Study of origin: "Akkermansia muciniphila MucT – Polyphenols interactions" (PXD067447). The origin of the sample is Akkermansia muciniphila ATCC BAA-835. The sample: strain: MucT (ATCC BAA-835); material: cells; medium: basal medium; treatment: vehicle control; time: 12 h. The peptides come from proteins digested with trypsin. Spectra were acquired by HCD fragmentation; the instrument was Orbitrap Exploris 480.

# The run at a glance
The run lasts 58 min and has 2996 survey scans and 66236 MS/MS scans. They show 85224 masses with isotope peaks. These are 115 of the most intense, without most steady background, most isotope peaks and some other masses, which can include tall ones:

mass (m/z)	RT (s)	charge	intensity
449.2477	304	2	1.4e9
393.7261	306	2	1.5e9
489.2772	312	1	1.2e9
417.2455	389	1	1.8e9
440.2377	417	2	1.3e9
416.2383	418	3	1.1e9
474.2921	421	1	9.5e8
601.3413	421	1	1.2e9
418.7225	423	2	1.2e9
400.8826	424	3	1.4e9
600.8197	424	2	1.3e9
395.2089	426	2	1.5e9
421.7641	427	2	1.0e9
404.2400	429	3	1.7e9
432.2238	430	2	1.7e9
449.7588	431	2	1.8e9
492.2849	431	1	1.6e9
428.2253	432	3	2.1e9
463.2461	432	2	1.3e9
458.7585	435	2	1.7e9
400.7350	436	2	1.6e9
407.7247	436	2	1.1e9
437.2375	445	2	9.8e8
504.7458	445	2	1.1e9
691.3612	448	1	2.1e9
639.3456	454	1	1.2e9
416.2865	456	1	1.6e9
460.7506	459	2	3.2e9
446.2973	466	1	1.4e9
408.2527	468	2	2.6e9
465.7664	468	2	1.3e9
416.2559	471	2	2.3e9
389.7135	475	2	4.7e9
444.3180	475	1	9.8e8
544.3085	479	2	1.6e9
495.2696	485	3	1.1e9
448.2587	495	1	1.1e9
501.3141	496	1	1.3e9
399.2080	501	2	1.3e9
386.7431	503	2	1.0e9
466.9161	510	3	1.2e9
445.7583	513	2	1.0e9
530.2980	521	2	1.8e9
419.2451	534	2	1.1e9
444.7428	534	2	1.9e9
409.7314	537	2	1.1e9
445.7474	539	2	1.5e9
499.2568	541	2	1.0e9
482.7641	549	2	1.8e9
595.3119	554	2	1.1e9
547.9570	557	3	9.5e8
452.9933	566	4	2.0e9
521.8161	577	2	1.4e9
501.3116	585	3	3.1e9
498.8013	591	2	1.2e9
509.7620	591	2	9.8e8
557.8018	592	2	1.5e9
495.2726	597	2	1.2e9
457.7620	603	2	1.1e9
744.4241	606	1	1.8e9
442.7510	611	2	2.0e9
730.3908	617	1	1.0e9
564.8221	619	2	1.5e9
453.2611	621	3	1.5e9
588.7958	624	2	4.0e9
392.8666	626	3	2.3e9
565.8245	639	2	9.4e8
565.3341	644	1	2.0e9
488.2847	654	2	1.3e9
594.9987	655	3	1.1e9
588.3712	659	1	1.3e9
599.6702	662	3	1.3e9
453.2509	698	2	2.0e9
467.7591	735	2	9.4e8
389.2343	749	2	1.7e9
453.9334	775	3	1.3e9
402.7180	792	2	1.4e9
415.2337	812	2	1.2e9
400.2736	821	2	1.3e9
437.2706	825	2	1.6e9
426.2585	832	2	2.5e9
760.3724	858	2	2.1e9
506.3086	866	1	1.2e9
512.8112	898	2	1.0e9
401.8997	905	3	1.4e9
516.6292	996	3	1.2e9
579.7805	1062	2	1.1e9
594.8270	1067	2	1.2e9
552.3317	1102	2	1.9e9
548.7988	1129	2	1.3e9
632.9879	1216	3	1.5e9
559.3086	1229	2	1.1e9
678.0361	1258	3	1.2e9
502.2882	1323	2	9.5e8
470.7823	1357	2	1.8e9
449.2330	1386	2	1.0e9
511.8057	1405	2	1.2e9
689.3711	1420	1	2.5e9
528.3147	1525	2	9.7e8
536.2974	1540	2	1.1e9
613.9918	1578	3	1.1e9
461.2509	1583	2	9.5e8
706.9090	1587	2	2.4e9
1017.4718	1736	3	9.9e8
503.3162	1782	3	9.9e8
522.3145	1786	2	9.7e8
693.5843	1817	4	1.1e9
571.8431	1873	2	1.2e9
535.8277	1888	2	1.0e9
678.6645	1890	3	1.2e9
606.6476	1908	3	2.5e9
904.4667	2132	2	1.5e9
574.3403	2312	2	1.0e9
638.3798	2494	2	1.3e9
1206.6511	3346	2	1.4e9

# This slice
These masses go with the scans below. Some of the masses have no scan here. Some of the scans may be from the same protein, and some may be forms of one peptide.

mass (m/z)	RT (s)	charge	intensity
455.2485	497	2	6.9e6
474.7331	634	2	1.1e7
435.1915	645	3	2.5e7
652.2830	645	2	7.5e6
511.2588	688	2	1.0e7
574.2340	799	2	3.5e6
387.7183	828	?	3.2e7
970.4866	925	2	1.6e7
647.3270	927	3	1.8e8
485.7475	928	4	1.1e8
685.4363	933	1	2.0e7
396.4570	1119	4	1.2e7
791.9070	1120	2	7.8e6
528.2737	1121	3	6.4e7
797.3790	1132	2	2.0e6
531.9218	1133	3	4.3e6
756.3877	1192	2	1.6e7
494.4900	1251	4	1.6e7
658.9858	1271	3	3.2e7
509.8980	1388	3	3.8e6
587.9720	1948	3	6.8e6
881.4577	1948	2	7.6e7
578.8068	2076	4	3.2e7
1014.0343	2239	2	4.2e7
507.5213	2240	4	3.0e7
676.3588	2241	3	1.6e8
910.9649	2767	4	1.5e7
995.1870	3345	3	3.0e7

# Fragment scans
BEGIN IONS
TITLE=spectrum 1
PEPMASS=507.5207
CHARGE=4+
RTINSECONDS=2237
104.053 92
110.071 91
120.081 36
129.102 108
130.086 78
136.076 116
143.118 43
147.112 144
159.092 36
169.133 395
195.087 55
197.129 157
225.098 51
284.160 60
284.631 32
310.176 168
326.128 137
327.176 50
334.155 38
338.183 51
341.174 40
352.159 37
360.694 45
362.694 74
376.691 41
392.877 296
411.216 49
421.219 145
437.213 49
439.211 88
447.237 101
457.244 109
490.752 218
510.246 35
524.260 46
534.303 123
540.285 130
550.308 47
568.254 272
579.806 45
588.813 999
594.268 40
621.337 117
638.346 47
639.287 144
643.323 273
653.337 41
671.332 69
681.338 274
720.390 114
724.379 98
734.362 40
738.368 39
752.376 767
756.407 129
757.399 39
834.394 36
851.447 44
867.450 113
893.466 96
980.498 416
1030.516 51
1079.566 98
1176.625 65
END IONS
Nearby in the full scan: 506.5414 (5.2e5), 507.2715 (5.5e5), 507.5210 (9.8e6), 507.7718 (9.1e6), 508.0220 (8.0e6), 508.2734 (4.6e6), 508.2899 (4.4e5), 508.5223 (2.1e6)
Peak identities: 588.813 y(9)²⁺, 752.376 b(7), 980.498 y(7), 169.133 internal VP-CO, 392.877 y(9)³⁺, 681.338 b(6), 643.323 y(4), 568.254 b(5), 490.752 y(7)²⁺, 310.176 y(2), 197.129 internal VP, 421.219 internal PVSH, 147.112 y(1), 326.128 b(3), 540.285 y(8)²⁺, 756.407 y(5), 534.303 internal PVSHI, 136.076 imm(Y), 457.244 y(3), 129.102 y(1)-H2O, 447.237 y(6)²⁺, 724.379 a(7), 1079.566 y(8), 893.466 y(6), 104.053 imm(M), 110.071 imm(H), 439.211 b(4), 130.086 y(1)-NH3, 1176.625 y(9), 284.160 internal PVS, 195.087 internal GH, 338.183 internal SHI, 225.098 internal SH, 437.213 internal GHIE, 411.216 a(4), 638.346 y(10)²⁺, 524.260 internal SHIW, 579.806 y(9)-H2O²⁺, 851.447 b(8), 376.691 b(7)²⁺, 734.362 b(7)-H2O, 341.174 b(6)²⁺, 334.155 internal WF, 159.092 imm(W), 120.081 imm(F), 284.631 b(5)²⁺
Peptide matches:
1) MGHIELAVPVSHIWFYK, very strong

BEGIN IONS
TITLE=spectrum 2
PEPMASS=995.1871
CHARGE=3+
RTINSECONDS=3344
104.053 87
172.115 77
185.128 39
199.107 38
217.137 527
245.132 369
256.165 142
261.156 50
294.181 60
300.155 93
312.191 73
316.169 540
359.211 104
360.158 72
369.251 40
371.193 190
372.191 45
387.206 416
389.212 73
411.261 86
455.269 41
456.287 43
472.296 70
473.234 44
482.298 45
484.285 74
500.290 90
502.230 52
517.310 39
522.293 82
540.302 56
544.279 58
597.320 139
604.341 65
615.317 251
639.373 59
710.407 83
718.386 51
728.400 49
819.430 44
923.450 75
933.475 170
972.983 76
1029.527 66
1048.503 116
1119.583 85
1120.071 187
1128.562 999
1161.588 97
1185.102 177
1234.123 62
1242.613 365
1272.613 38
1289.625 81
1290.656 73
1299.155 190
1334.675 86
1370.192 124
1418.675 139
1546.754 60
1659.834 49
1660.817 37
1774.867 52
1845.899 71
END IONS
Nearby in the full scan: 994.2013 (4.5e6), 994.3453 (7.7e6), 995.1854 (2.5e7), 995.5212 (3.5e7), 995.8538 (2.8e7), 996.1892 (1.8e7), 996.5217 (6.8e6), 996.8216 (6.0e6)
Peak identities: 1128.562 y(20)²⁺, 316.169 b(3), 217.137 a(2), 387.206 b(4), 245.132 b(2), 615.317 b(6), 371.193 internal LQE, 1120.071 y(20)-NH3²⁺, 1185.102 y(21)²⁺, 933.475 y(8), 256.165 internal LAA, 1418.675 y(12), 597.320 internal PTLVAD, 1370.192 y(25)²⁺, 1048.503 y(9), 359.211 a(4), 1161.588 y(10), 300.155 internal AID, 500.290 b(5), 104.053 imm(M), 1334.675 y(24)²⁺, 411.261 internal PTLV, 1119.583 y(20)-H2O²⁺, 972.983 y(17)²⁺, 923.450 y(16)²⁺, 312.191 internal LPT, 389.212 y(3), 1290.656 y(23)-NH3²⁺, 1845.899 y(16), 472.296 a(5), 1029.527 y(18)²⁺, 604.341 y(5), 1234.123 y(22)-NH3²⁺, 294.181 internal LPT-H2O, 1546.754 y(13), 1774.867 y(15), 718.386 y(6), 261.156 y(2), 728.400 b(7), 1659.834 y(14), 482.298 internal PTLVA, 372.191 y(3)-NH3, 819.430 y(7), 369.251 internal LAAI, 517.310 y(4), 185.128 internal LA, 199.107 internal PT, 1272.613 y(11)-NH3
Peptide matches:
1) MLAAIDLPTLVADLQEQLDNTNSKQNK, very strong

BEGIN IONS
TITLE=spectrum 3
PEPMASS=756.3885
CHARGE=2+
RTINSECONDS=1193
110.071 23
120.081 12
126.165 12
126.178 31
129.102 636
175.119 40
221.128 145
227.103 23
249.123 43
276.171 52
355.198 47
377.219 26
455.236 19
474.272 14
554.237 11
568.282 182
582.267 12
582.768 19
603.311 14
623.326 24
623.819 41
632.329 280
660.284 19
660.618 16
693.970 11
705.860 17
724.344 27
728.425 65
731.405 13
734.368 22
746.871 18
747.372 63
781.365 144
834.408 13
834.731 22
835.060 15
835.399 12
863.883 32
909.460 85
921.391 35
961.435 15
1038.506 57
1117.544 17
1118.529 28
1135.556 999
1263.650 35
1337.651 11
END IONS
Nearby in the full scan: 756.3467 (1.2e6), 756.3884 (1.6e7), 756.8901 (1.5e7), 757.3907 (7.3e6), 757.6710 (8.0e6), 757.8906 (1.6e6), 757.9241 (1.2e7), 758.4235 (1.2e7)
Peak identities: 1135.556 y(10), 632.329 y(11)²⁺, 568.282 y(10)²⁺, 221.128 a(2), 781.365 y(7), 909.460 y(8), 747.372 p-H2O²⁺, 1038.506 y(9), 276.171 internal FK, 355.198 internal KPE, 249.123 b(2), 623.819 y(11)-NH3²⁺, 175.119 y(1), 1263.650 y(11), 1118.529 y(10)-NH3, 724.344 y(6), 377.219 b(3), 623.326 y(11)-H2O²⁺, 227.103 internal PE, 455.236 y(8)²⁺, 705.860 y(12)²⁺, 1117.544 y(10)-H2O, 474.272 b(4), 603.311 b(5), 731.405 b(6), 120.081 imm(F), 554.237 y(4), 1337.651 b(12)
Peptide matches:
1) TFKPEKGGLFCER, very strong

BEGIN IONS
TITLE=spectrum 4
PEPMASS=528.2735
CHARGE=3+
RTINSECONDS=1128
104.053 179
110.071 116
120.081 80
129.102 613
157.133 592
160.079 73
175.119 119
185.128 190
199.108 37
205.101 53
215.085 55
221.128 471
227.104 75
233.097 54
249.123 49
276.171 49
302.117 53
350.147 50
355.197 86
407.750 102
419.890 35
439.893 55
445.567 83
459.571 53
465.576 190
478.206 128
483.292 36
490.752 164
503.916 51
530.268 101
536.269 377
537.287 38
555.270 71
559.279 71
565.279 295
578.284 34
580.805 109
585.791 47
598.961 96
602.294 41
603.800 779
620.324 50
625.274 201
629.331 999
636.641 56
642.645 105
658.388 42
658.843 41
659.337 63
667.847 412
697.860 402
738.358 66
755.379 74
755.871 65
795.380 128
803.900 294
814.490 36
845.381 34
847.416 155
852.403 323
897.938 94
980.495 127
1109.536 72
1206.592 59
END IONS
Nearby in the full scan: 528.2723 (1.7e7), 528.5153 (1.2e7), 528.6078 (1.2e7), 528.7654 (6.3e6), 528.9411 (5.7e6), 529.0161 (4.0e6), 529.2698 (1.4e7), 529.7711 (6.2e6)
Relative to scan 3, this peptide measures about 71.04 Da heavier. Shared peaks include that scan's b(2) and y(1). Shifted by that mass, divided by the ion's charge: that scan's y(4) to 625.274, y(6) to 795.380, y(7) to 852.403, y(8) to 980.495, y(8)²⁺ to 490.752.
Peak identities: 603.800 y(10)²⁺, 221.128 a(2), 667.847 y(11)²⁺, 852.403 y(7), 625.274 y(4), 490.752 y(8)²⁺, 478.206 y(3), 795.380 y(6), 980.495 y(8), 175.119 y(1), 355.197 internal KPE, 445.567 y(11)³⁺, 120.081 imm(F), 1109.536 y(9), 555.270 y(9)²⁺, 738.358 y(5), 659.337 y(11)-NH3²⁺, 1206.592 y(10), 249.123 b(2), 658.843 y(11)-H2O²⁺, 483.292 internal KPEK
Peptide matches:
1) TFKPEKGGLFC(+71.04)ER, moderate

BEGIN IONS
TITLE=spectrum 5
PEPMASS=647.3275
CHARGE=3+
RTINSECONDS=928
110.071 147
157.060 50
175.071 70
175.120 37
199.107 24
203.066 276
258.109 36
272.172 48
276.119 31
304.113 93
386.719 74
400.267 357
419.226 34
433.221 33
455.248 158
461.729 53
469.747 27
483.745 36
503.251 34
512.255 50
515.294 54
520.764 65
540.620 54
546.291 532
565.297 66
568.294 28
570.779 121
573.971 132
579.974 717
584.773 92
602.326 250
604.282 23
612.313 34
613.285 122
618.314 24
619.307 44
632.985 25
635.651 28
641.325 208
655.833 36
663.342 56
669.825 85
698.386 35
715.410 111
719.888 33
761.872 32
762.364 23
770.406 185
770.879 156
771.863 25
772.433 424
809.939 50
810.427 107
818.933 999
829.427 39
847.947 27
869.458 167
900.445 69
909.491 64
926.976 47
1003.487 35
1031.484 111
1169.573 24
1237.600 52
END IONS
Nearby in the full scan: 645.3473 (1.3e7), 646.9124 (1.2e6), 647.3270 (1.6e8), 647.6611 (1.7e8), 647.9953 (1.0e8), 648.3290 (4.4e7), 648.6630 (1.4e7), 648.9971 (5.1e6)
Peak identities: 818.933 y(14)²⁺, 579.974 y(15)³⁺, 546.291 y(14)³⁺, 772.433 y(7), 400.267 y(3), 203.066 b(2), 602.326 y(5), 641.325 p-H2O³⁺, 770.406 y(13)²⁺, 869.458 y(15)²⁺, 455.248 y(8)²⁺, 110.071 imm(H), 613.285 b(11)²⁺, 715.410 y(6), 1031.484 b(9), 810.427 y(14)-NH3²⁺, 304.113 b(3), 584.773 b(10)²⁺, 669.825 b(12)²⁺, 386.719 y(7)²⁺, 175.071 a(2), 900.445 b(8), 520.764 y(9)²⁺, 909.491 y(8), 663.342 y(11)²⁺, 515.294 y(4), 512.255 y(9)-NH3²⁺, 272.172 y(2), 926.976 y(16)²⁺, 175.120 y(1), 1003.487 a(9), 698.386 y(6)-NH3, 719.888 y(12)²⁺, 276.119 a(3), 199.107 internal TP, 1169.573 y(10), 618.314 y(16)³⁺, 604.282 b(11)-H2O²⁺
Peptide matches:
1) SDTPTIREMHGLSDKPR, very strong

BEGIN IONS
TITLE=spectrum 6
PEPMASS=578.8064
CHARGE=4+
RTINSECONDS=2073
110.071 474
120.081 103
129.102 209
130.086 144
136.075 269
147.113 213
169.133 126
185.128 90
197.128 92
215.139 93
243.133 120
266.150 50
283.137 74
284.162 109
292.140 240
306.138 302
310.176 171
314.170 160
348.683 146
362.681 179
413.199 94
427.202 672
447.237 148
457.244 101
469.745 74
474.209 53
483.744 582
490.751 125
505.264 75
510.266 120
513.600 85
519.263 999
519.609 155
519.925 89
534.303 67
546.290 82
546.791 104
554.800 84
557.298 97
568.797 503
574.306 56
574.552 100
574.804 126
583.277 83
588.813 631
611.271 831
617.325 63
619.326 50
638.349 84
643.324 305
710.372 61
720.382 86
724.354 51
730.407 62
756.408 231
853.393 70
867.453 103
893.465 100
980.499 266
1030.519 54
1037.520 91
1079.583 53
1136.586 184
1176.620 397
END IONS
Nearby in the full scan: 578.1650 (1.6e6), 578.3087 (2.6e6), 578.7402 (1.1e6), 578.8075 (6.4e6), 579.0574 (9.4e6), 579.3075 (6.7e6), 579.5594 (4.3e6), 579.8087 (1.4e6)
Compared with scan 1, this peptide measures about 285.14 Da heavier. The peaks in common include scan 1's y(5), y(6), y(6)²⁺, y(7), y(7)²⁺, y(9), y(9)²⁺ and y(10)²⁺. Moved by the same mass, divided by the ion's charge: scan 1's b(3) to 611.271 (b(5) here), b(4) to 724.354 (b(6) here), b(5) to 853.393 (b(7) here), b(5)²⁺ to 427.202 (b(7)²⁺ here), b(6)²⁺ to 483.744 (b(8)²⁺ here).
Peak identities: 519.263 b(9)²⁺, 611.271 b(5), 427.202 b(7)²⁺, 588.813 y(9)²⁺, 483.744 b(8)²⁺, 568.797 b(10)²⁺, 110.071 imm(H), 1176.620 y(9), 643.324 y(4), 306.138 b(5)²⁺, 136.075 imm(Y), 980.499 y(7), 756.408 y(5), 147.113 y(1), 129.102 y(1)-H2O, 1136.586 b(10), 362.681 b(6)²⁺, 310.176 y(2), 314.170 internal ELA, 519.609 b(14)³⁺, 447.237 y(6)²⁺, 130.086 y(1)-NH3, 169.133 internal VP-CO, 574.804 p-NH3⁴⁺ M+1, 490.751 y(7)²⁺, 243.133 internal IE, 284.162 internal PVS, 120.081 imm(F), 457.244 y(3), 893.465 y(6), 574.552 p-NH3⁴⁺, 557.298 b(15)³⁺, 215.139 internal IE-CO, 197.128 internal VP, 1037.520 b(9), 185.128 internal LA, 720.382 internal PVSHIW, 638.349 y(10)²⁺, 583.277 a(5), 853.393 b(7), 534.303 internal PVSHI, 617.325 b(11)²⁺, 730.407 y(12)²⁺, 710.372 b(13)²⁺, 574.306 p-H2O⁴⁺, 474.209 b(4), 724.354 b(6), 266.150 internal PVS-H2O, 619.326 b(16)³⁺
Peptide matches:
1) ERMGHIELAVPVSHIWFYK, very strong

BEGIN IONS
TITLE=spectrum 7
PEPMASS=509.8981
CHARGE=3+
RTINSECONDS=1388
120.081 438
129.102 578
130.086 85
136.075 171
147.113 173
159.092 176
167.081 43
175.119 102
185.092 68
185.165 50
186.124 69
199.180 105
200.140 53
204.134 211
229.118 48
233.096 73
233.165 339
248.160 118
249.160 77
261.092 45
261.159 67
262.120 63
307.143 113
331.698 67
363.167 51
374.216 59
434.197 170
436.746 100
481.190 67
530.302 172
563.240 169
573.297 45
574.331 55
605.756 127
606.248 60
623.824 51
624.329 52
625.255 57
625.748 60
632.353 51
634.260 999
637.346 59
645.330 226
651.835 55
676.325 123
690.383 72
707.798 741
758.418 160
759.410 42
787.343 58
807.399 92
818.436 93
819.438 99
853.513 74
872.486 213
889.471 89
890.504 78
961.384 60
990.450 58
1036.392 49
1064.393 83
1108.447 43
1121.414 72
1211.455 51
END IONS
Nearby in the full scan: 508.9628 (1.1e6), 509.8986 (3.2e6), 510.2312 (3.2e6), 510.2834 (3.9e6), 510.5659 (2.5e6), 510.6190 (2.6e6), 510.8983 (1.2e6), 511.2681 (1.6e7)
Peak identities: 634.260 y(12)²⁺, 707.798 y(13)²⁺, 129.102 y(1)-H2O, 120.081 imm(F), 233.165 a(2), 204.134 y(2), 147.113 y(1), 605.756 y(11)²⁺, 307.143 y(3), 130.086 y(1)-NH3, 233.096 internal ME-CO, 186.124 y(2)-H2O, 481.190 y(5), 261.159 b(2), 625.748 y(12)-NH3²⁺, 625.255 y(12)-H2O²⁺, 261.092 internal ME
Peptide matches:
1) IFGPTRDMECACGK, very strong
Another precursor seems to contribute: LLAKIDAQLESGDR, charge 3, m/z 510.28; its peaks: 175.119 y(1), 434.197 y(4), 563.240 y(5), 676.325 y(6), 853.513 b(8), 990.450 y(9)

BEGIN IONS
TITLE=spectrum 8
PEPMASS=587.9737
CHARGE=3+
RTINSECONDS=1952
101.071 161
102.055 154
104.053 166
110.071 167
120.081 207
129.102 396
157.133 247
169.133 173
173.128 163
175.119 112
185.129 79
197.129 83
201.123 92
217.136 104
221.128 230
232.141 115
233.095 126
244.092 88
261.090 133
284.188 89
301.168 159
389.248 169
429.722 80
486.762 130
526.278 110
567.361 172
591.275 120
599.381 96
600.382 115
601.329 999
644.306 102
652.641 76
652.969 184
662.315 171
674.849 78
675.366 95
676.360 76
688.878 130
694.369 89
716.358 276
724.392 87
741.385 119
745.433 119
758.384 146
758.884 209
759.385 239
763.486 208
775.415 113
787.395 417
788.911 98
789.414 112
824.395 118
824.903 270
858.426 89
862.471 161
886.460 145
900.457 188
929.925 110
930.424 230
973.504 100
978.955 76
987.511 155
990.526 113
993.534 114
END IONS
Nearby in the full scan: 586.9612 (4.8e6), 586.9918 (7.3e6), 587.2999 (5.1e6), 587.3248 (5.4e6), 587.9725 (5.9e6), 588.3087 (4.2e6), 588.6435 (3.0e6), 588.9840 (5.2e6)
Peak identities: 601.329 y(5), 787.395 y(7), 716.358 y(6), 221.128 a(2), 120.081 imm(F), 662.315 b(6), 389.248 y(3), 101.071 imm(Q), 301.168 y(5)²⁺, 987.511 y(9), 886.460 y(8), 591.275 b(5), 175.119 y(1), 644.306 b(6)-H2O, 858.426 b(8)-H2O
Peptide matches:
1) TFDQVAITVADPDTIR, very strong

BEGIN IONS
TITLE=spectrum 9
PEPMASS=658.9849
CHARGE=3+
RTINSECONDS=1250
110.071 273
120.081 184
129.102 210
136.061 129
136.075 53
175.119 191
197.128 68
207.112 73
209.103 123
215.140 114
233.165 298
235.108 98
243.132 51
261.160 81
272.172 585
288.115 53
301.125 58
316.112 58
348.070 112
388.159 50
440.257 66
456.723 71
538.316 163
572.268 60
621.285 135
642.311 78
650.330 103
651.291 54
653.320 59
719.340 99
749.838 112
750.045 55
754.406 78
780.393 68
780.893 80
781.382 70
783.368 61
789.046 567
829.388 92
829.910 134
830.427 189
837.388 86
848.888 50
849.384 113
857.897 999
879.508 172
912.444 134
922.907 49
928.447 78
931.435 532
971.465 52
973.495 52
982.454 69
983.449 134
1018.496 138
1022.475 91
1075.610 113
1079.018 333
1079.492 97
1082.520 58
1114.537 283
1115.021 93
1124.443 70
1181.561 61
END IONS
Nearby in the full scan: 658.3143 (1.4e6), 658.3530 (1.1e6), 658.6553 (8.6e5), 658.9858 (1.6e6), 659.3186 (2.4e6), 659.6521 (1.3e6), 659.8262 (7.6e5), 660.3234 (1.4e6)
Against scan 7, the neutral mass is about 447.26 Da heavier. Shared peaks include scan 7's b(2). Moved by the same mass, divided by the ion's charge: scan 7's y(3) to 754.406 (y(6) here), y(5) to 928.447 (y(8) here), y(11)²⁺ to 829.388 (y(14)²⁺ here), y(12)²⁺ to 857.897 (y(15)²⁺ here), y(13)²⁺ to 931.435 (y(16)²⁺ here).
Peak identities: 857.897 y(15)²⁺, 931.435 y(16)²⁺, 233.165 a(2), 175.119 y(1), 120.081 imm(F), 849.384 y(15)-NH3²⁺, 829.388 y(14)²⁺, 261.160 b(2), 928.447 y(8), 754.406 y(6), 572.268 y(15)³⁺, 653.320 p-NH3³⁺, 136.075 imm(Y), 848.888 y(15)-H2O²⁺, 922.907 y(16)-NH3²⁺
Peptide matches:
1) IFGPTRDMECACGKYKR, strong

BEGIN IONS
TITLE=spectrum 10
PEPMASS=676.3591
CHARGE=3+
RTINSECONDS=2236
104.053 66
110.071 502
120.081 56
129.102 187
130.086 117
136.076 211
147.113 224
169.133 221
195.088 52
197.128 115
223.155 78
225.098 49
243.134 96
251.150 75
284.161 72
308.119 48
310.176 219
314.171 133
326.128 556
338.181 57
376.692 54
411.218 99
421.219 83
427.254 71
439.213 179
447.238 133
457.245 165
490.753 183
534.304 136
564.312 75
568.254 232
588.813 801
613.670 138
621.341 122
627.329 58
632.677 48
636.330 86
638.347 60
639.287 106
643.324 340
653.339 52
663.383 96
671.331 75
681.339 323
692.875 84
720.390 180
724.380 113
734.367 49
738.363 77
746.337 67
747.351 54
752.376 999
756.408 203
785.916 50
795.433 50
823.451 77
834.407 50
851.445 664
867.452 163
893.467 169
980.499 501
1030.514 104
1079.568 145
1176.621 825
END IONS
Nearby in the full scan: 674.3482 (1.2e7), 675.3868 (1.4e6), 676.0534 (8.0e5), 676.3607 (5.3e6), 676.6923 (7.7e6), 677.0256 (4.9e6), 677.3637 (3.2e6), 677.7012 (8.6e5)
Same neutral mass as scan 1, at another charge and at about the same time. The peaks in common include that scan's y(6), y(6)²⁺, y(7), y(7)²⁺, y(8), y(9), y(9)²⁺ and y(10)²⁺.
Peak identities: 752.376 b(7), 1176.621 y(9), 588.813 y(9)²⁺, 851.445 b(8), 326.128 b(3), 110.071 imm(H), 980.499 y(7), 643.324 y(4), 681.339 b(6), 568.254 b(5), 147.113 y(1), 169.133 internal VP-CO, 310.176 y(2), 136.076 imm(Y), 756.408 y(5), 129.102 y(1)-H2O, 490.753 y(7)²⁺, 439.213 b(4), 893.467 y(6), 457.245 y(3), 1079.568 y(8), 613.670 y(15)³⁺, 534.304 internal PVSHI, 314.171 internal ELA, 447.238 y(6)²⁺, 130.086 y(1)-NH3, 197.128 internal VP, 724.380 a(7), 411.218 a(4), 243.134 internal IE, 636.330 b(12)²⁺, 692.875 b(13)²⁺, 421.219 internal PVSH, 223.155 internal HI-CO, 823.451 a(8), 251.150 internal HI, 284.161 internal PVS, 427.254 internal IELA, 104.053 imm(M), 638.347 y(10)²⁺, 627.329 b(12)-H2O²⁺, 338.181 internal SHI, 120.081 imm(F), 376.692 b(7)²⁺, 653.339 a(6), 195.088 internal GH, 785.916 b(14)²⁺, 734.367 b(7)-H2O, 225.098 internal SH, 308.119 b(3)-H2O, 632.677 y(16)³⁺
Peptide matches:
1) MGHIELAVPVSHIWFYK, very strong

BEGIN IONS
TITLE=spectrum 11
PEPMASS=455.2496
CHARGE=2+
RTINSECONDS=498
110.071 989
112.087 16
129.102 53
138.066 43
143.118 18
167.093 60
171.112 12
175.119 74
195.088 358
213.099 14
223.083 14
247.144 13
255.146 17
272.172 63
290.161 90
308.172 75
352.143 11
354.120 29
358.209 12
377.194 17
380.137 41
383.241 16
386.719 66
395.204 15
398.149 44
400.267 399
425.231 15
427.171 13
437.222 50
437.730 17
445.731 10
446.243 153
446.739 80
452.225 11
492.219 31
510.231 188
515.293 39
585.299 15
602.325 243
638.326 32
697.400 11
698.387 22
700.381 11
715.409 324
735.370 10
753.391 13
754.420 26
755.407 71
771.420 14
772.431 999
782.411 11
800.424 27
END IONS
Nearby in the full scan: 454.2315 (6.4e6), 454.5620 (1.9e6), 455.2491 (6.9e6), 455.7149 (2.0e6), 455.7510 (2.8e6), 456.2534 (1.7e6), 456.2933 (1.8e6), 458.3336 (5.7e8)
Relative to scan 5, the neutral mass is about 1030.48 Da lighter. Shared peaks include that scan's y(1), y(2), y(3), y(4), y(5), y(6), y(7) and y(7)²⁺.
Peak identities: 772.431 y(7), 110.071 imm(H), 400.267 y(3), 195.088 b(2), 715.409 y(6), 602.325 y(5), 510.231 b(5), 446.243 p-H2O²⁺, 290.161 b(3)-H2O, 446.739 p-NH3²⁺, 308.172 b(3), 175.119 y(1), 755.407 y(7)-NH3, 386.719 y(7)²⁺, 272.172 y(2), 167.093 a(2), 515.293 y(4), 638.326 b(6), 492.219 b(5)-H2O, 754.420 y(7)-H2O, 698.387 y(6)-NH3, 143.118 internal GL-CO, 377.194 b(4)-H2O, 255.146 y(2)-NH3, 112.087 imm(R-NH3), 383.241 y(3)-NH3, 395.204 b(4), 585.299 y(5)-NH3, 358.209 y(6)²⁺, 171.112 internal GL, 697.400 y(6)-H2O
Peptide matches:
1) HGLSDKPR, very strong

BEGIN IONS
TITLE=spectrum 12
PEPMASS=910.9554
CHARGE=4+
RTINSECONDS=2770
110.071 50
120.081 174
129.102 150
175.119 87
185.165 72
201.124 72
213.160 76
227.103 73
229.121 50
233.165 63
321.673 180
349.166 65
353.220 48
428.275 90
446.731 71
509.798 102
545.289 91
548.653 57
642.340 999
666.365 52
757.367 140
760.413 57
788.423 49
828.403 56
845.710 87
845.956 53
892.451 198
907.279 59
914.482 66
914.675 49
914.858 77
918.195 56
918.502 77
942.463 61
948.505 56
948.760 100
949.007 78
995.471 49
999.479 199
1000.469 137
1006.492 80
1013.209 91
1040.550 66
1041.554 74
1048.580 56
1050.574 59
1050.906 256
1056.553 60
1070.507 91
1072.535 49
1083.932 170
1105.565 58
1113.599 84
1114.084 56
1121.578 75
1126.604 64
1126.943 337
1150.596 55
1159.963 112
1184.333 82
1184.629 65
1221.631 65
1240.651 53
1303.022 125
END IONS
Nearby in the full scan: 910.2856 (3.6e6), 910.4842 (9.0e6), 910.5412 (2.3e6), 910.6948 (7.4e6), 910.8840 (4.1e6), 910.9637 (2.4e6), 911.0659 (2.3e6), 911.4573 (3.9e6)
Peak identities: 892.451 y(7), 120.081 imm(F), 175.119 y(1), 1006.492 y(8), 446.731 y(7)²⁺, 1105.565 y(9), 666.365 y(5)
Peptide matches:
1) TFDQVAITVADPDTIRSWSFGEVVNPETINYR, weak

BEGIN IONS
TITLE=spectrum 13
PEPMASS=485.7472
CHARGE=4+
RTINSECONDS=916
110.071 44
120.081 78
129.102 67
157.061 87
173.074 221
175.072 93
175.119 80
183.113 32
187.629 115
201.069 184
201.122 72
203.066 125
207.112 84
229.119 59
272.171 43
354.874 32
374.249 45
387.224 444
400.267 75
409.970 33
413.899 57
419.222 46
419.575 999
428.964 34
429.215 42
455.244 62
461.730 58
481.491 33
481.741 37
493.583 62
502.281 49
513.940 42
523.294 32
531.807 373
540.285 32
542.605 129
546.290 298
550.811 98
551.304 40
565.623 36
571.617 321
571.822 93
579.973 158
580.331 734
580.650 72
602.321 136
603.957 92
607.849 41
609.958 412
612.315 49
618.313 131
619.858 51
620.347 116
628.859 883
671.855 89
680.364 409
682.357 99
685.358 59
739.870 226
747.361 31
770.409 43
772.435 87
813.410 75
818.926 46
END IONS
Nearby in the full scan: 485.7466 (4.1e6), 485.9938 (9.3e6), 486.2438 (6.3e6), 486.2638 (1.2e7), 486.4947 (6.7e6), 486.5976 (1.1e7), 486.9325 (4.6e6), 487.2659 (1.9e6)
Same neutral mass as scan 5, at another charge and at about the same time. Shared peaks include scan 5's y(5), y(7), y(8)²⁺, y(13)²⁺, y(14)²⁺, y(14)³⁺, y(15)³⁺ and y(16)³⁺.
Peak identities: 546.290 y(14)³⁺, 579.973 y(15)³⁺, 602.321 y(5), 618.313 y(16)³⁺, 203.066 b(2), 175.072 a(2), 772.435 y(7), 175.119 y(1), 400.267 y(3), 455.244 y(8)²⁺, 818.926 y(14)²⁺, 110.071 imm(H), 272.171 y(2), 770.409 y(13)²⁺, 513.940 y(13)³⁺, 481.741 p-NH3⁴⁺ M+1, 409.970 y(14)⁴⁺, 481.491 p-NH3⁴⁺
Peptide matches:
1) SDTPTIREMHGLSDKPR, very strong

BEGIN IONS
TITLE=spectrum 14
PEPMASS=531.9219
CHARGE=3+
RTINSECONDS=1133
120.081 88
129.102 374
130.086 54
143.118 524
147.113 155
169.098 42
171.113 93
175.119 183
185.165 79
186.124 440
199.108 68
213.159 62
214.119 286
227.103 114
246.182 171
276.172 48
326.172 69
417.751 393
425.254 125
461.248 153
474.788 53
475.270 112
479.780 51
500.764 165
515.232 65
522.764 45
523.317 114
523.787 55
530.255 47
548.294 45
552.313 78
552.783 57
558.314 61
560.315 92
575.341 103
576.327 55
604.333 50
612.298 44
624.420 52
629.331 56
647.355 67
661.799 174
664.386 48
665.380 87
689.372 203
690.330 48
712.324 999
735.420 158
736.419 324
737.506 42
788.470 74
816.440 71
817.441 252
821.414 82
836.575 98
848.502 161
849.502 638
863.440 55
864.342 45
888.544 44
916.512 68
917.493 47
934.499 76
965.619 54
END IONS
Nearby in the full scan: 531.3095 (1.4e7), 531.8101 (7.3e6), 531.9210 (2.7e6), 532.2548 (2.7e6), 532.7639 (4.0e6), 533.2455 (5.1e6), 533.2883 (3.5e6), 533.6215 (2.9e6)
Peak identities: 712.324 y(13)²⁺, 143.118 a(2), 175.119 y(1), 661.799 y(12)²⁺, 461.248 y(4), 171.113 b(2), 560.315 y(5), 552.783 y(10)²⁺
Peptide matches:
1) GITCDRCGVEVTNAR, strong

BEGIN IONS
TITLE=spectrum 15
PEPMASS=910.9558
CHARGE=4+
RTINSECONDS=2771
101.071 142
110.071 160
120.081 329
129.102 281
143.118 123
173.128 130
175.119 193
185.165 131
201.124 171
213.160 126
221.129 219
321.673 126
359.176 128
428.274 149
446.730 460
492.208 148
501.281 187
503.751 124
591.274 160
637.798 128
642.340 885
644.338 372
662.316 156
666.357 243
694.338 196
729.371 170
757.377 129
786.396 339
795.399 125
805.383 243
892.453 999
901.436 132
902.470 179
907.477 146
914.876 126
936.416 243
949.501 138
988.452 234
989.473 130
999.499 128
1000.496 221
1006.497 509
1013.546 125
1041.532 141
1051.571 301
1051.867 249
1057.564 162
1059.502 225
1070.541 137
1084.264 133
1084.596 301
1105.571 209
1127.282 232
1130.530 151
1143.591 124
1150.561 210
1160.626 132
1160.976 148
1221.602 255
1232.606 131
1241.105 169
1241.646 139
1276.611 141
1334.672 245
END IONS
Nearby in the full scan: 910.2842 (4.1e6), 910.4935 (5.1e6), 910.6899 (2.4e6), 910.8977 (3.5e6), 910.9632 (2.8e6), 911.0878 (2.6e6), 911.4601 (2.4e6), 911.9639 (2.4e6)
Relative to scan 8, the neutral mass is about 1878.89 Da heavier. Shared peaks include that scan's b(5), b(6) and y(1).
Peak identities: 892.453 y(7), 1006.497 y(8), 446.730 y(7)²⁺, 120.081 imm(F), 666.357 y(5), 1000.496 b(18)-NH3²⁺, 221.129 a(2), 1105.571 y(9), 175.119 y(1), 591.274 b(5), 662.316 b(6), 492.208 b(4), 101.071 imm(Q), 989.473 y(8)-NH3, 795.399 y(6), 503.751 y(8)²⁺
Peptide matches:
1) TFDQVAITVADPDTIRSWSFGEVVNPETINYR, strong

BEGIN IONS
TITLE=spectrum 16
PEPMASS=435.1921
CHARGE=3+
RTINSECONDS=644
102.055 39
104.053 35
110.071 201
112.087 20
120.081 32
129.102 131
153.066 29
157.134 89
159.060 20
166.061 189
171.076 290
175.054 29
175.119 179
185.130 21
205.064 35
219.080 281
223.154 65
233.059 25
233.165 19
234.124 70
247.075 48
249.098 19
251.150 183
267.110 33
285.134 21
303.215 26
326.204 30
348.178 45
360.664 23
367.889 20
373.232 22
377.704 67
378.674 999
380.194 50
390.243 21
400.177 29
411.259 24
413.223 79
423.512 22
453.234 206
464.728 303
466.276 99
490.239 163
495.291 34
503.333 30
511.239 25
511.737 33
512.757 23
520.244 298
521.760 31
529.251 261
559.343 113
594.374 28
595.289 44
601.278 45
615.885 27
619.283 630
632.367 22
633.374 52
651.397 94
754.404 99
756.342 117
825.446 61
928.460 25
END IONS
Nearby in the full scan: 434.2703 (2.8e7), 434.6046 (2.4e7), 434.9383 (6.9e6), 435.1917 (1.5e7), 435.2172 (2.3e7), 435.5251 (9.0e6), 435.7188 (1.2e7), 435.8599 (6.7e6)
Relative to scan 9, the neutral mass is about 671.38 Da lighter. Shared peaks include scan 9's y(1), y(6) and y(8).
Peak identities: 464.728 y(8)²⁺, 520.244 y(9)-H2O²⁺, 219.080 a(2), 529.251 y(9)²⁺, 175.119 y(1), 466.276 y(3), 754.404 y(6), 651.397 y(5), 413.223 y(7)²⁺, 377.704 y(6)²⁺, 825.446 y(7), 247.075 b(2), 102.055 imm(E), 104.053 imm(M), 326.204 y(5)²⁺, 594.374 y(4), 303.215 y(2), 928.460 y(8), 112.087 imm(R-NH3)
Peptide matches:
1) DMECACGKYKR, very strong

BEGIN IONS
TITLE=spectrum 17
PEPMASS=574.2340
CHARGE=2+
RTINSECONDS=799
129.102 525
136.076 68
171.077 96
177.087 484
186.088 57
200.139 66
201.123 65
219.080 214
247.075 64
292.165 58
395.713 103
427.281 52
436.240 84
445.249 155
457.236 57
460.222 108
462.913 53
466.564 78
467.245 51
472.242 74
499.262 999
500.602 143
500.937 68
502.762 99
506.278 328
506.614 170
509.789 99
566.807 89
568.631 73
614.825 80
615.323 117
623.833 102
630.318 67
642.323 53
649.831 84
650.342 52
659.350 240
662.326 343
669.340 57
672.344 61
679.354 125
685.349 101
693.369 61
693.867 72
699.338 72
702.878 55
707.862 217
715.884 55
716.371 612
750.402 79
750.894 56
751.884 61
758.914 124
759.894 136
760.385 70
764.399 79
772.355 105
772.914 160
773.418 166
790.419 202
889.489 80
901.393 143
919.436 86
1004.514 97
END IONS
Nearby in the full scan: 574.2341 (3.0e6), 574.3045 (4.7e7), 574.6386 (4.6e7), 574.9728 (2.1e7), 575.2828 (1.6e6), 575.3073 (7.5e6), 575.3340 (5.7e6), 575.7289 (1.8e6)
Relative to scan 16, this peptide measures about 156.10 Da lighter. Recurring here: that scan's b(2). Shifted by that mass: scan 16's y(7) to 669.340 (y(6) here), y(8) to 772.355 (y(7) here).
Peak identities: 129.102 y(1)-H2O, 219.080 a(2), 901.393 y(8), 772.355 y(7), 136.076 imm(Y), 247.075 b(2), 292.165 y(2)-H2O, 669.340 y(6)
Peptide matches:
1) DMECACGKYK, strong

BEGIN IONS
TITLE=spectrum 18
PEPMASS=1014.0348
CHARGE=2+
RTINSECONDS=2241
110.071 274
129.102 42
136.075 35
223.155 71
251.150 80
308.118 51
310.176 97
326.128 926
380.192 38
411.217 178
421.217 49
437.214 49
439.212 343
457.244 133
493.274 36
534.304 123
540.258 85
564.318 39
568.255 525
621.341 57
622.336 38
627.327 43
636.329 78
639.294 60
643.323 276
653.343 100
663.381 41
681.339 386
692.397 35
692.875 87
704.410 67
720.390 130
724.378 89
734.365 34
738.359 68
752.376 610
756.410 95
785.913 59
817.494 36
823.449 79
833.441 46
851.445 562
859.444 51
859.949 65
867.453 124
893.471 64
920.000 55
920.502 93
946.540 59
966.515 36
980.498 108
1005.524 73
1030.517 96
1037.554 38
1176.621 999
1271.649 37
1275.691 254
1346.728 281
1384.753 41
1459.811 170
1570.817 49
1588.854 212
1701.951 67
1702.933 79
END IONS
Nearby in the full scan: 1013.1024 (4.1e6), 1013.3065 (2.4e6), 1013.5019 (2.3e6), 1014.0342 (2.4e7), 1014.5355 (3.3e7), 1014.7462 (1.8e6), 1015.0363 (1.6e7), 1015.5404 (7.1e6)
The same neutral mass as scan 10, in a different charge state and at about the same time. Recurring here: scan 10's b(14)²⁺, y(2), y(3), y(4), y(5), y(6), y(7) and y(9).
Peak identities: 1176.621 y(9), 326.128 b(3), 752.376 b(7), 851.445 b(8), 568.255 b(5), 681.339 b(6), 439.212 b(4), 1346.728 y(11), 643.323 y(4), 110.071 imm(H), 1275.691 y(10), 1588.854 y(13), 411.217 a(4), 1459.811 y(12), 457.244 y(3), 534.304 internal PVSHI, 980.498 y(7), 653.343 a(6), 310.176 y(2), 756.410 y(5), 920.502 y(15)²⁺ M+1, 724.378 a(7), 692.875 b(13)²⁺, 540.258 a(5), 251.150 internal HI, 823.449 a(8), 636.329 b(12)²⁺, 1005.524 p-NH3²⁺, 223.155 internal HI-CO, 1701.951 y(14), 859.949 b(15)²⁺ M+1, 893.471 y(6), 785.913 b(14)²⁺, 920.000 y(15)²⁺, 308.118 b(3)-H2O, 859.444 b(15)²⁺, 1570.817 b(14), 421.217 internal PVSH, 437.214 internal GHIE, 833.441 b(8)-H2O, 627.327 b(12)-H2O²⁺, 129.102 y(1)-H2O, 1384.753 b(13), 380.192 internal HIE, 1271.649 b(12), 493.274 internal HIEL, 136.075 imm(Y), 734.365 b(7)-H2O
Peptide matches:
1) MGHIELAVPVSHIWFYK, very strong

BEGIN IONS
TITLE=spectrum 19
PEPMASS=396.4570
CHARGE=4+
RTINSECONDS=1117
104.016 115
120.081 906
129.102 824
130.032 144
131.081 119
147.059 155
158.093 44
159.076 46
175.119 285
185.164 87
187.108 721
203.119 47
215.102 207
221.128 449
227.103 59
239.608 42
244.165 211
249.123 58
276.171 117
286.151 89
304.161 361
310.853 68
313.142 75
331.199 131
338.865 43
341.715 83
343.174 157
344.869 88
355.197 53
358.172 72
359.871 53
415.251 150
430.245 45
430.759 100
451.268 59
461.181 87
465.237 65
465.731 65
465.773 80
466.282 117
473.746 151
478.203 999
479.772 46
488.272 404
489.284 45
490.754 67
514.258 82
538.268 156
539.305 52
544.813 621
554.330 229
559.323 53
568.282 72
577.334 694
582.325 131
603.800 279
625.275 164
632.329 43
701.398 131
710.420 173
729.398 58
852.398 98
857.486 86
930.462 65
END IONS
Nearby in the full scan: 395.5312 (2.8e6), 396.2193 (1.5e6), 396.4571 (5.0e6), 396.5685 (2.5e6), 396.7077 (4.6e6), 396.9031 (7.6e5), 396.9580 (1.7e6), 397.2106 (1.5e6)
Against scan 3, the neutral mass is about 71.04 Da heavier. Recurring here: scan 3's b(2) and y(1). Shifted by that mass, divided by the ion's charge: scan 3's y(4) to 625.275, y(7) to 852.398, y(8)²⁺ to 490.754, y(10)²⁺ to 603.800.
Peak identities: 478.203 y(3), 120.081 imm(F), 221.128 a(2), 304.161 y(2), 175.119 y(1), 603.800 y(10)²⁺, 625.275 y(4), 582.325 internal PEKGGL, 852.398 y(7), 286.151 y(2)-H2O, 461.181 y(3)-NH3, 313.142 y(4)²⁺, 490.754 y(8)²⁺, 249.123 b(2), 355.197 internal KPE, 479.772 b(9)²⁺, 158.093 y(1)-NH3, 239.608 y(3)²⁺
Peptide matches:
1) TFKPEKGGLFC(+71.04)ER, strong

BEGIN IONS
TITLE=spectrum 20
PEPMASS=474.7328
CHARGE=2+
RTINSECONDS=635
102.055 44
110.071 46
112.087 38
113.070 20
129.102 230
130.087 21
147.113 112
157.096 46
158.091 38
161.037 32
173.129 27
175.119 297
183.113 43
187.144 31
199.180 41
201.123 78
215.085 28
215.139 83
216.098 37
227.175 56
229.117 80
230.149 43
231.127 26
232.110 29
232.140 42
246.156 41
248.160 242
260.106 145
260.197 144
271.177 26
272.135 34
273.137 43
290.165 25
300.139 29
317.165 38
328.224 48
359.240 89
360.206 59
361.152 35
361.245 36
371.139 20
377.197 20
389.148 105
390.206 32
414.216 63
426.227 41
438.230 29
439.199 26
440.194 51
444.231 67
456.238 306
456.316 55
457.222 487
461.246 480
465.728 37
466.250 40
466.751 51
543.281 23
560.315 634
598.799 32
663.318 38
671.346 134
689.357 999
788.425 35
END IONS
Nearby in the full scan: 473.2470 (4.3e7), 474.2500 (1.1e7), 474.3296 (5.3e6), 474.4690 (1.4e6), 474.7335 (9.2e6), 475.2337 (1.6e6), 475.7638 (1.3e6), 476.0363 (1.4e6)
Compared with scan 14, this peptide measures about 645.29 Da lighter. The peaks in common include that scan's y(1), y(4) and y(5).
Peak identities: 689.357 y(6), 560.315 y(5), 461.246 y(4), 175.119 y(1), 129.102 internal GV-CO, 260.106 b(3), 671.346 y(6)-H2O, 389.148 b(4), 229.117 internal VE, 201.123 internal VT, 157.096 internal GV, 102.055 imm(E), 183.113 internal VT-H2O, 246.156 y(2), 158.091 y(1)-NH3, 112.087 imm(R-NH3), 216.098 internal TN, 465.728 p-H2O²⁺, 788.425 y(7), 361.152 a(4), 161.037 b(2), 232.110 a(3), 173.129 internal VT-CO, 231.127 y(4)²⁺, 371.139 b(4)-H2O
Peptide matches:
1) CGVEVTNAR, very strong

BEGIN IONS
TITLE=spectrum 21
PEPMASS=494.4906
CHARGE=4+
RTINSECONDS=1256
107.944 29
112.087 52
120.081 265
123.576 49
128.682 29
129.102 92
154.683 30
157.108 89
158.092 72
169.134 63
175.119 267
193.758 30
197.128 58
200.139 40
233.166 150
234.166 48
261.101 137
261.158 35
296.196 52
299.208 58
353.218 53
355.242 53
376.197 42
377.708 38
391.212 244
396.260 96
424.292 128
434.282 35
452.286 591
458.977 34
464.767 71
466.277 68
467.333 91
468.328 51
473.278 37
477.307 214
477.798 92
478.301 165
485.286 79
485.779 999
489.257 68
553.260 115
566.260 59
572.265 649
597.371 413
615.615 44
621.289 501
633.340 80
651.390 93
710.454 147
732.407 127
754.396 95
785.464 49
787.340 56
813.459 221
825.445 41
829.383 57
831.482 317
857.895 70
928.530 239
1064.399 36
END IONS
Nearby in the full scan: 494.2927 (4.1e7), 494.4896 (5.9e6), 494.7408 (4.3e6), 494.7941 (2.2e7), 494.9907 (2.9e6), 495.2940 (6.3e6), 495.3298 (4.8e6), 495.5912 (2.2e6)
The same neutral mass as scan 9, at another charge and at about the same time. Shared peaks include scan 9's b(2), y(1), y(6), y(14)²⁺, y(15)²⁺ and y(15)³⁺.
Peak identities: 572.265 y(15)³⁺, 621.289 y(16)³⁺, 175.119 y(1), 120.081 imm(F), 233.166 a(2), 553.260 y(14)³⁺, 754.396 y(6), 651.390 y(5), 157.108 y(1)-H2O, 158.092 y(1)-NH3, 857.895 y(15)²⁺, 466.277 y(3), 829.383 y(14)²⁺, 112.087 imm(R-NH3), 825.445 y(7), 377.708 y(6)²⁺, 261.158 b(2)
Peptide matches:
1) IFGPTRDMECACGKYKR, very strong
Another precursor seems to contribute: RVVLEICR, charge 2, m/z 494.29; its peaks: 391.212 y(3), 468.328 b(4), 597.371 b(5), 633.340 y(5), 710.454 b(6), 732.407 y(6), 831.482 y(7)

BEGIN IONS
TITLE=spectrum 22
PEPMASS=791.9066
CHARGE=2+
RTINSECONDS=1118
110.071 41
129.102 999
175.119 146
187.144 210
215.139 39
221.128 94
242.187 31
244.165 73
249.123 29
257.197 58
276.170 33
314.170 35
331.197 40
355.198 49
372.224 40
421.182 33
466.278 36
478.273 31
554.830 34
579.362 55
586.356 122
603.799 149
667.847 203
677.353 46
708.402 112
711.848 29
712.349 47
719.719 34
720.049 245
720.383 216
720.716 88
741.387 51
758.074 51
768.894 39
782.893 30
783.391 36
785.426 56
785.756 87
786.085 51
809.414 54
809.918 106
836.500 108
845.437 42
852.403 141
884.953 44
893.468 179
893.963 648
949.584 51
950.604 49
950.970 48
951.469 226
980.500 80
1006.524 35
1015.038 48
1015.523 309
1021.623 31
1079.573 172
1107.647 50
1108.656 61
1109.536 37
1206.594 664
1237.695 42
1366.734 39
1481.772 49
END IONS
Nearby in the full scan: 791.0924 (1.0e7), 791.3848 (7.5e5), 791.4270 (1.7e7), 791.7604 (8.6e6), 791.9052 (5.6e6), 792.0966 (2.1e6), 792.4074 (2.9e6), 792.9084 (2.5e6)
Same neutral mass as scan 19, at another charge and at about the same time. Shared peaks include scan 19's b(2), y(1), y(7) and y(10)²⁺.
Peak identities: 1206.594 y(10), 667.847 y(11)²⁺, 603.799 y(10)²⁺, 175.119 y(1), 852.403 y(7), 221.128 a(2), 980.500 y(8), 741.387 y(12)²⁺, 355.198 internal KPE, 1109.536 y(9), 783.391 p-NH3²⁺, 782.893 p-H2O²⁺, 249.123 b(2)
Peptide matches:
1) TFKPEKGGLFC(+71.04)ER, moderate

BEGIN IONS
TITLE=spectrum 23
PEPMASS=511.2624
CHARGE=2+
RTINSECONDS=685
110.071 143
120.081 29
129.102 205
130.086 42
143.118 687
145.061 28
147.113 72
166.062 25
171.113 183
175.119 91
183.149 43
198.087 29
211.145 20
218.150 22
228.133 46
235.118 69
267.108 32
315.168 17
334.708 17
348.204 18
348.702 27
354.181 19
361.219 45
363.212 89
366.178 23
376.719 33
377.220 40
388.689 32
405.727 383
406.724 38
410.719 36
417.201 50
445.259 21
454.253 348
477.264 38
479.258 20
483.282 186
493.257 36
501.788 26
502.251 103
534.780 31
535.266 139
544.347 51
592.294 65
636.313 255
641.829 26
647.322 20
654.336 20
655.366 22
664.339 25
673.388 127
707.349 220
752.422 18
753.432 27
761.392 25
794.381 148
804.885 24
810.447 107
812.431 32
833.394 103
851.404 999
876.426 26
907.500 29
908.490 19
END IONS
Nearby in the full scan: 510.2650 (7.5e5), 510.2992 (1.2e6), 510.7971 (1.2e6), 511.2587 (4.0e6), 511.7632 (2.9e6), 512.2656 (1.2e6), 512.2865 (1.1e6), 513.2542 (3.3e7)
Peak identities: 851.404 y(8), 143.118 a(2), 636.313 y(5), 707.349 y(6), 171.113 b(2), 794.381 y(7), 535.266 y(4), 502.251 p-H2O²⁺, 833.394 y(8)-H2O, 175.119 y(1), 417.201 y(8)-H2O²⁺, 228.133 b(3), 361.219 y(3), 388.689 y(7)-H2O²⁺, 145.061 internal GS, 354.181 y(6)²⁺, 315.168 b(4)
Peptide matches:
1) GIGSATC(+71.04)SVR, weak
2) GLGSATC(+71.04)SVR, weak
Leucine and isoleucine cannot be told apart here.

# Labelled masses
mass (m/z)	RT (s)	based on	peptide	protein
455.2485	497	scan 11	HGLSDKPR	rpoC
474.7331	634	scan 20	CGVEVTNAR	rpoC
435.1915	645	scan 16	DMECACGKYKR	rpoC
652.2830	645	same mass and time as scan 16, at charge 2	DMECACGKYKR	rpoC
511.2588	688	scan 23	GIGSATC(+71.04)SVR (I or L uncertain)	Lipoprotein (B2UMY9)
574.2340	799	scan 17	DMECACGKYK	rpoC
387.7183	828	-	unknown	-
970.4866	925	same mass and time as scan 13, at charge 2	SDTPTIREMHGLSDKPR	rpoC
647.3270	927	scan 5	SDTPTIREMHGLSDKPR	rpoC
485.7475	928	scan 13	SDTPTIREMHGLSDKPR	rpoC
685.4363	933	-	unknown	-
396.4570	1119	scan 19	TFKPEKGGLFC(+71.04)ER	rpoC
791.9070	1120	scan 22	TFKPEKGGLFC(+71.04)ER (uncertain)	rpoC, if the peptide is right
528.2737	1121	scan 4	TFKPEKGGLFC(+71.04)ER (uncertain)	rpoC, if the peptide is right
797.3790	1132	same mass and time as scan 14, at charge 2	GITCDRCGVEVTNAR	rpoC
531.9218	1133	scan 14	GITCDRCGVEVTNAR	rpoC
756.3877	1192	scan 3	TFKPEKGGLFCER	rpoC
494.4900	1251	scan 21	IFGPTRDMECACGKYKR	rpoC
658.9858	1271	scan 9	IFGPTRDMECACGKYKR	rpoC
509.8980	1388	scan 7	IFGPTRDMECACGK	rpoC
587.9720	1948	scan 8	TFDQVAITVADPDTIR	rpoC
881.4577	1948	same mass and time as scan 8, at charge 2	TFDQVAITVADPDTIR	rpoC
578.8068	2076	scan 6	ERMGHIELAVPVSHIWFYK	rpoC
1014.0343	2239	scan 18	MGHIELAVPVSHIWFYK	rpoC
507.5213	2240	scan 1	MGHIELAVPVSHIWFYK	rpoC
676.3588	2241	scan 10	MGHIELAVPVSHIWFYK	rpoC
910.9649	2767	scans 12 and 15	TFDQVAITVADPDTIRSWSFGEVVNPETINYR	rpoC
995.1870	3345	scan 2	MLAAIDLPTLVADLQEQLDNTNSKQNK	rpoC

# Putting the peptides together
- Scans 1, 2, 3, 5, 6, 7, 8, 9, 10, 11, 13, 14, 15, 16, 17, 18, 19, 20 and 21: 14 peptides of DNA-directed RNA polymerase subunit beta' (rpoC, B2UQY1). These scans cover residues 2-80, 85-99, 103-121 and 192-218 of its 1398 residues. Scans 4, 12 and 22 may belong here too.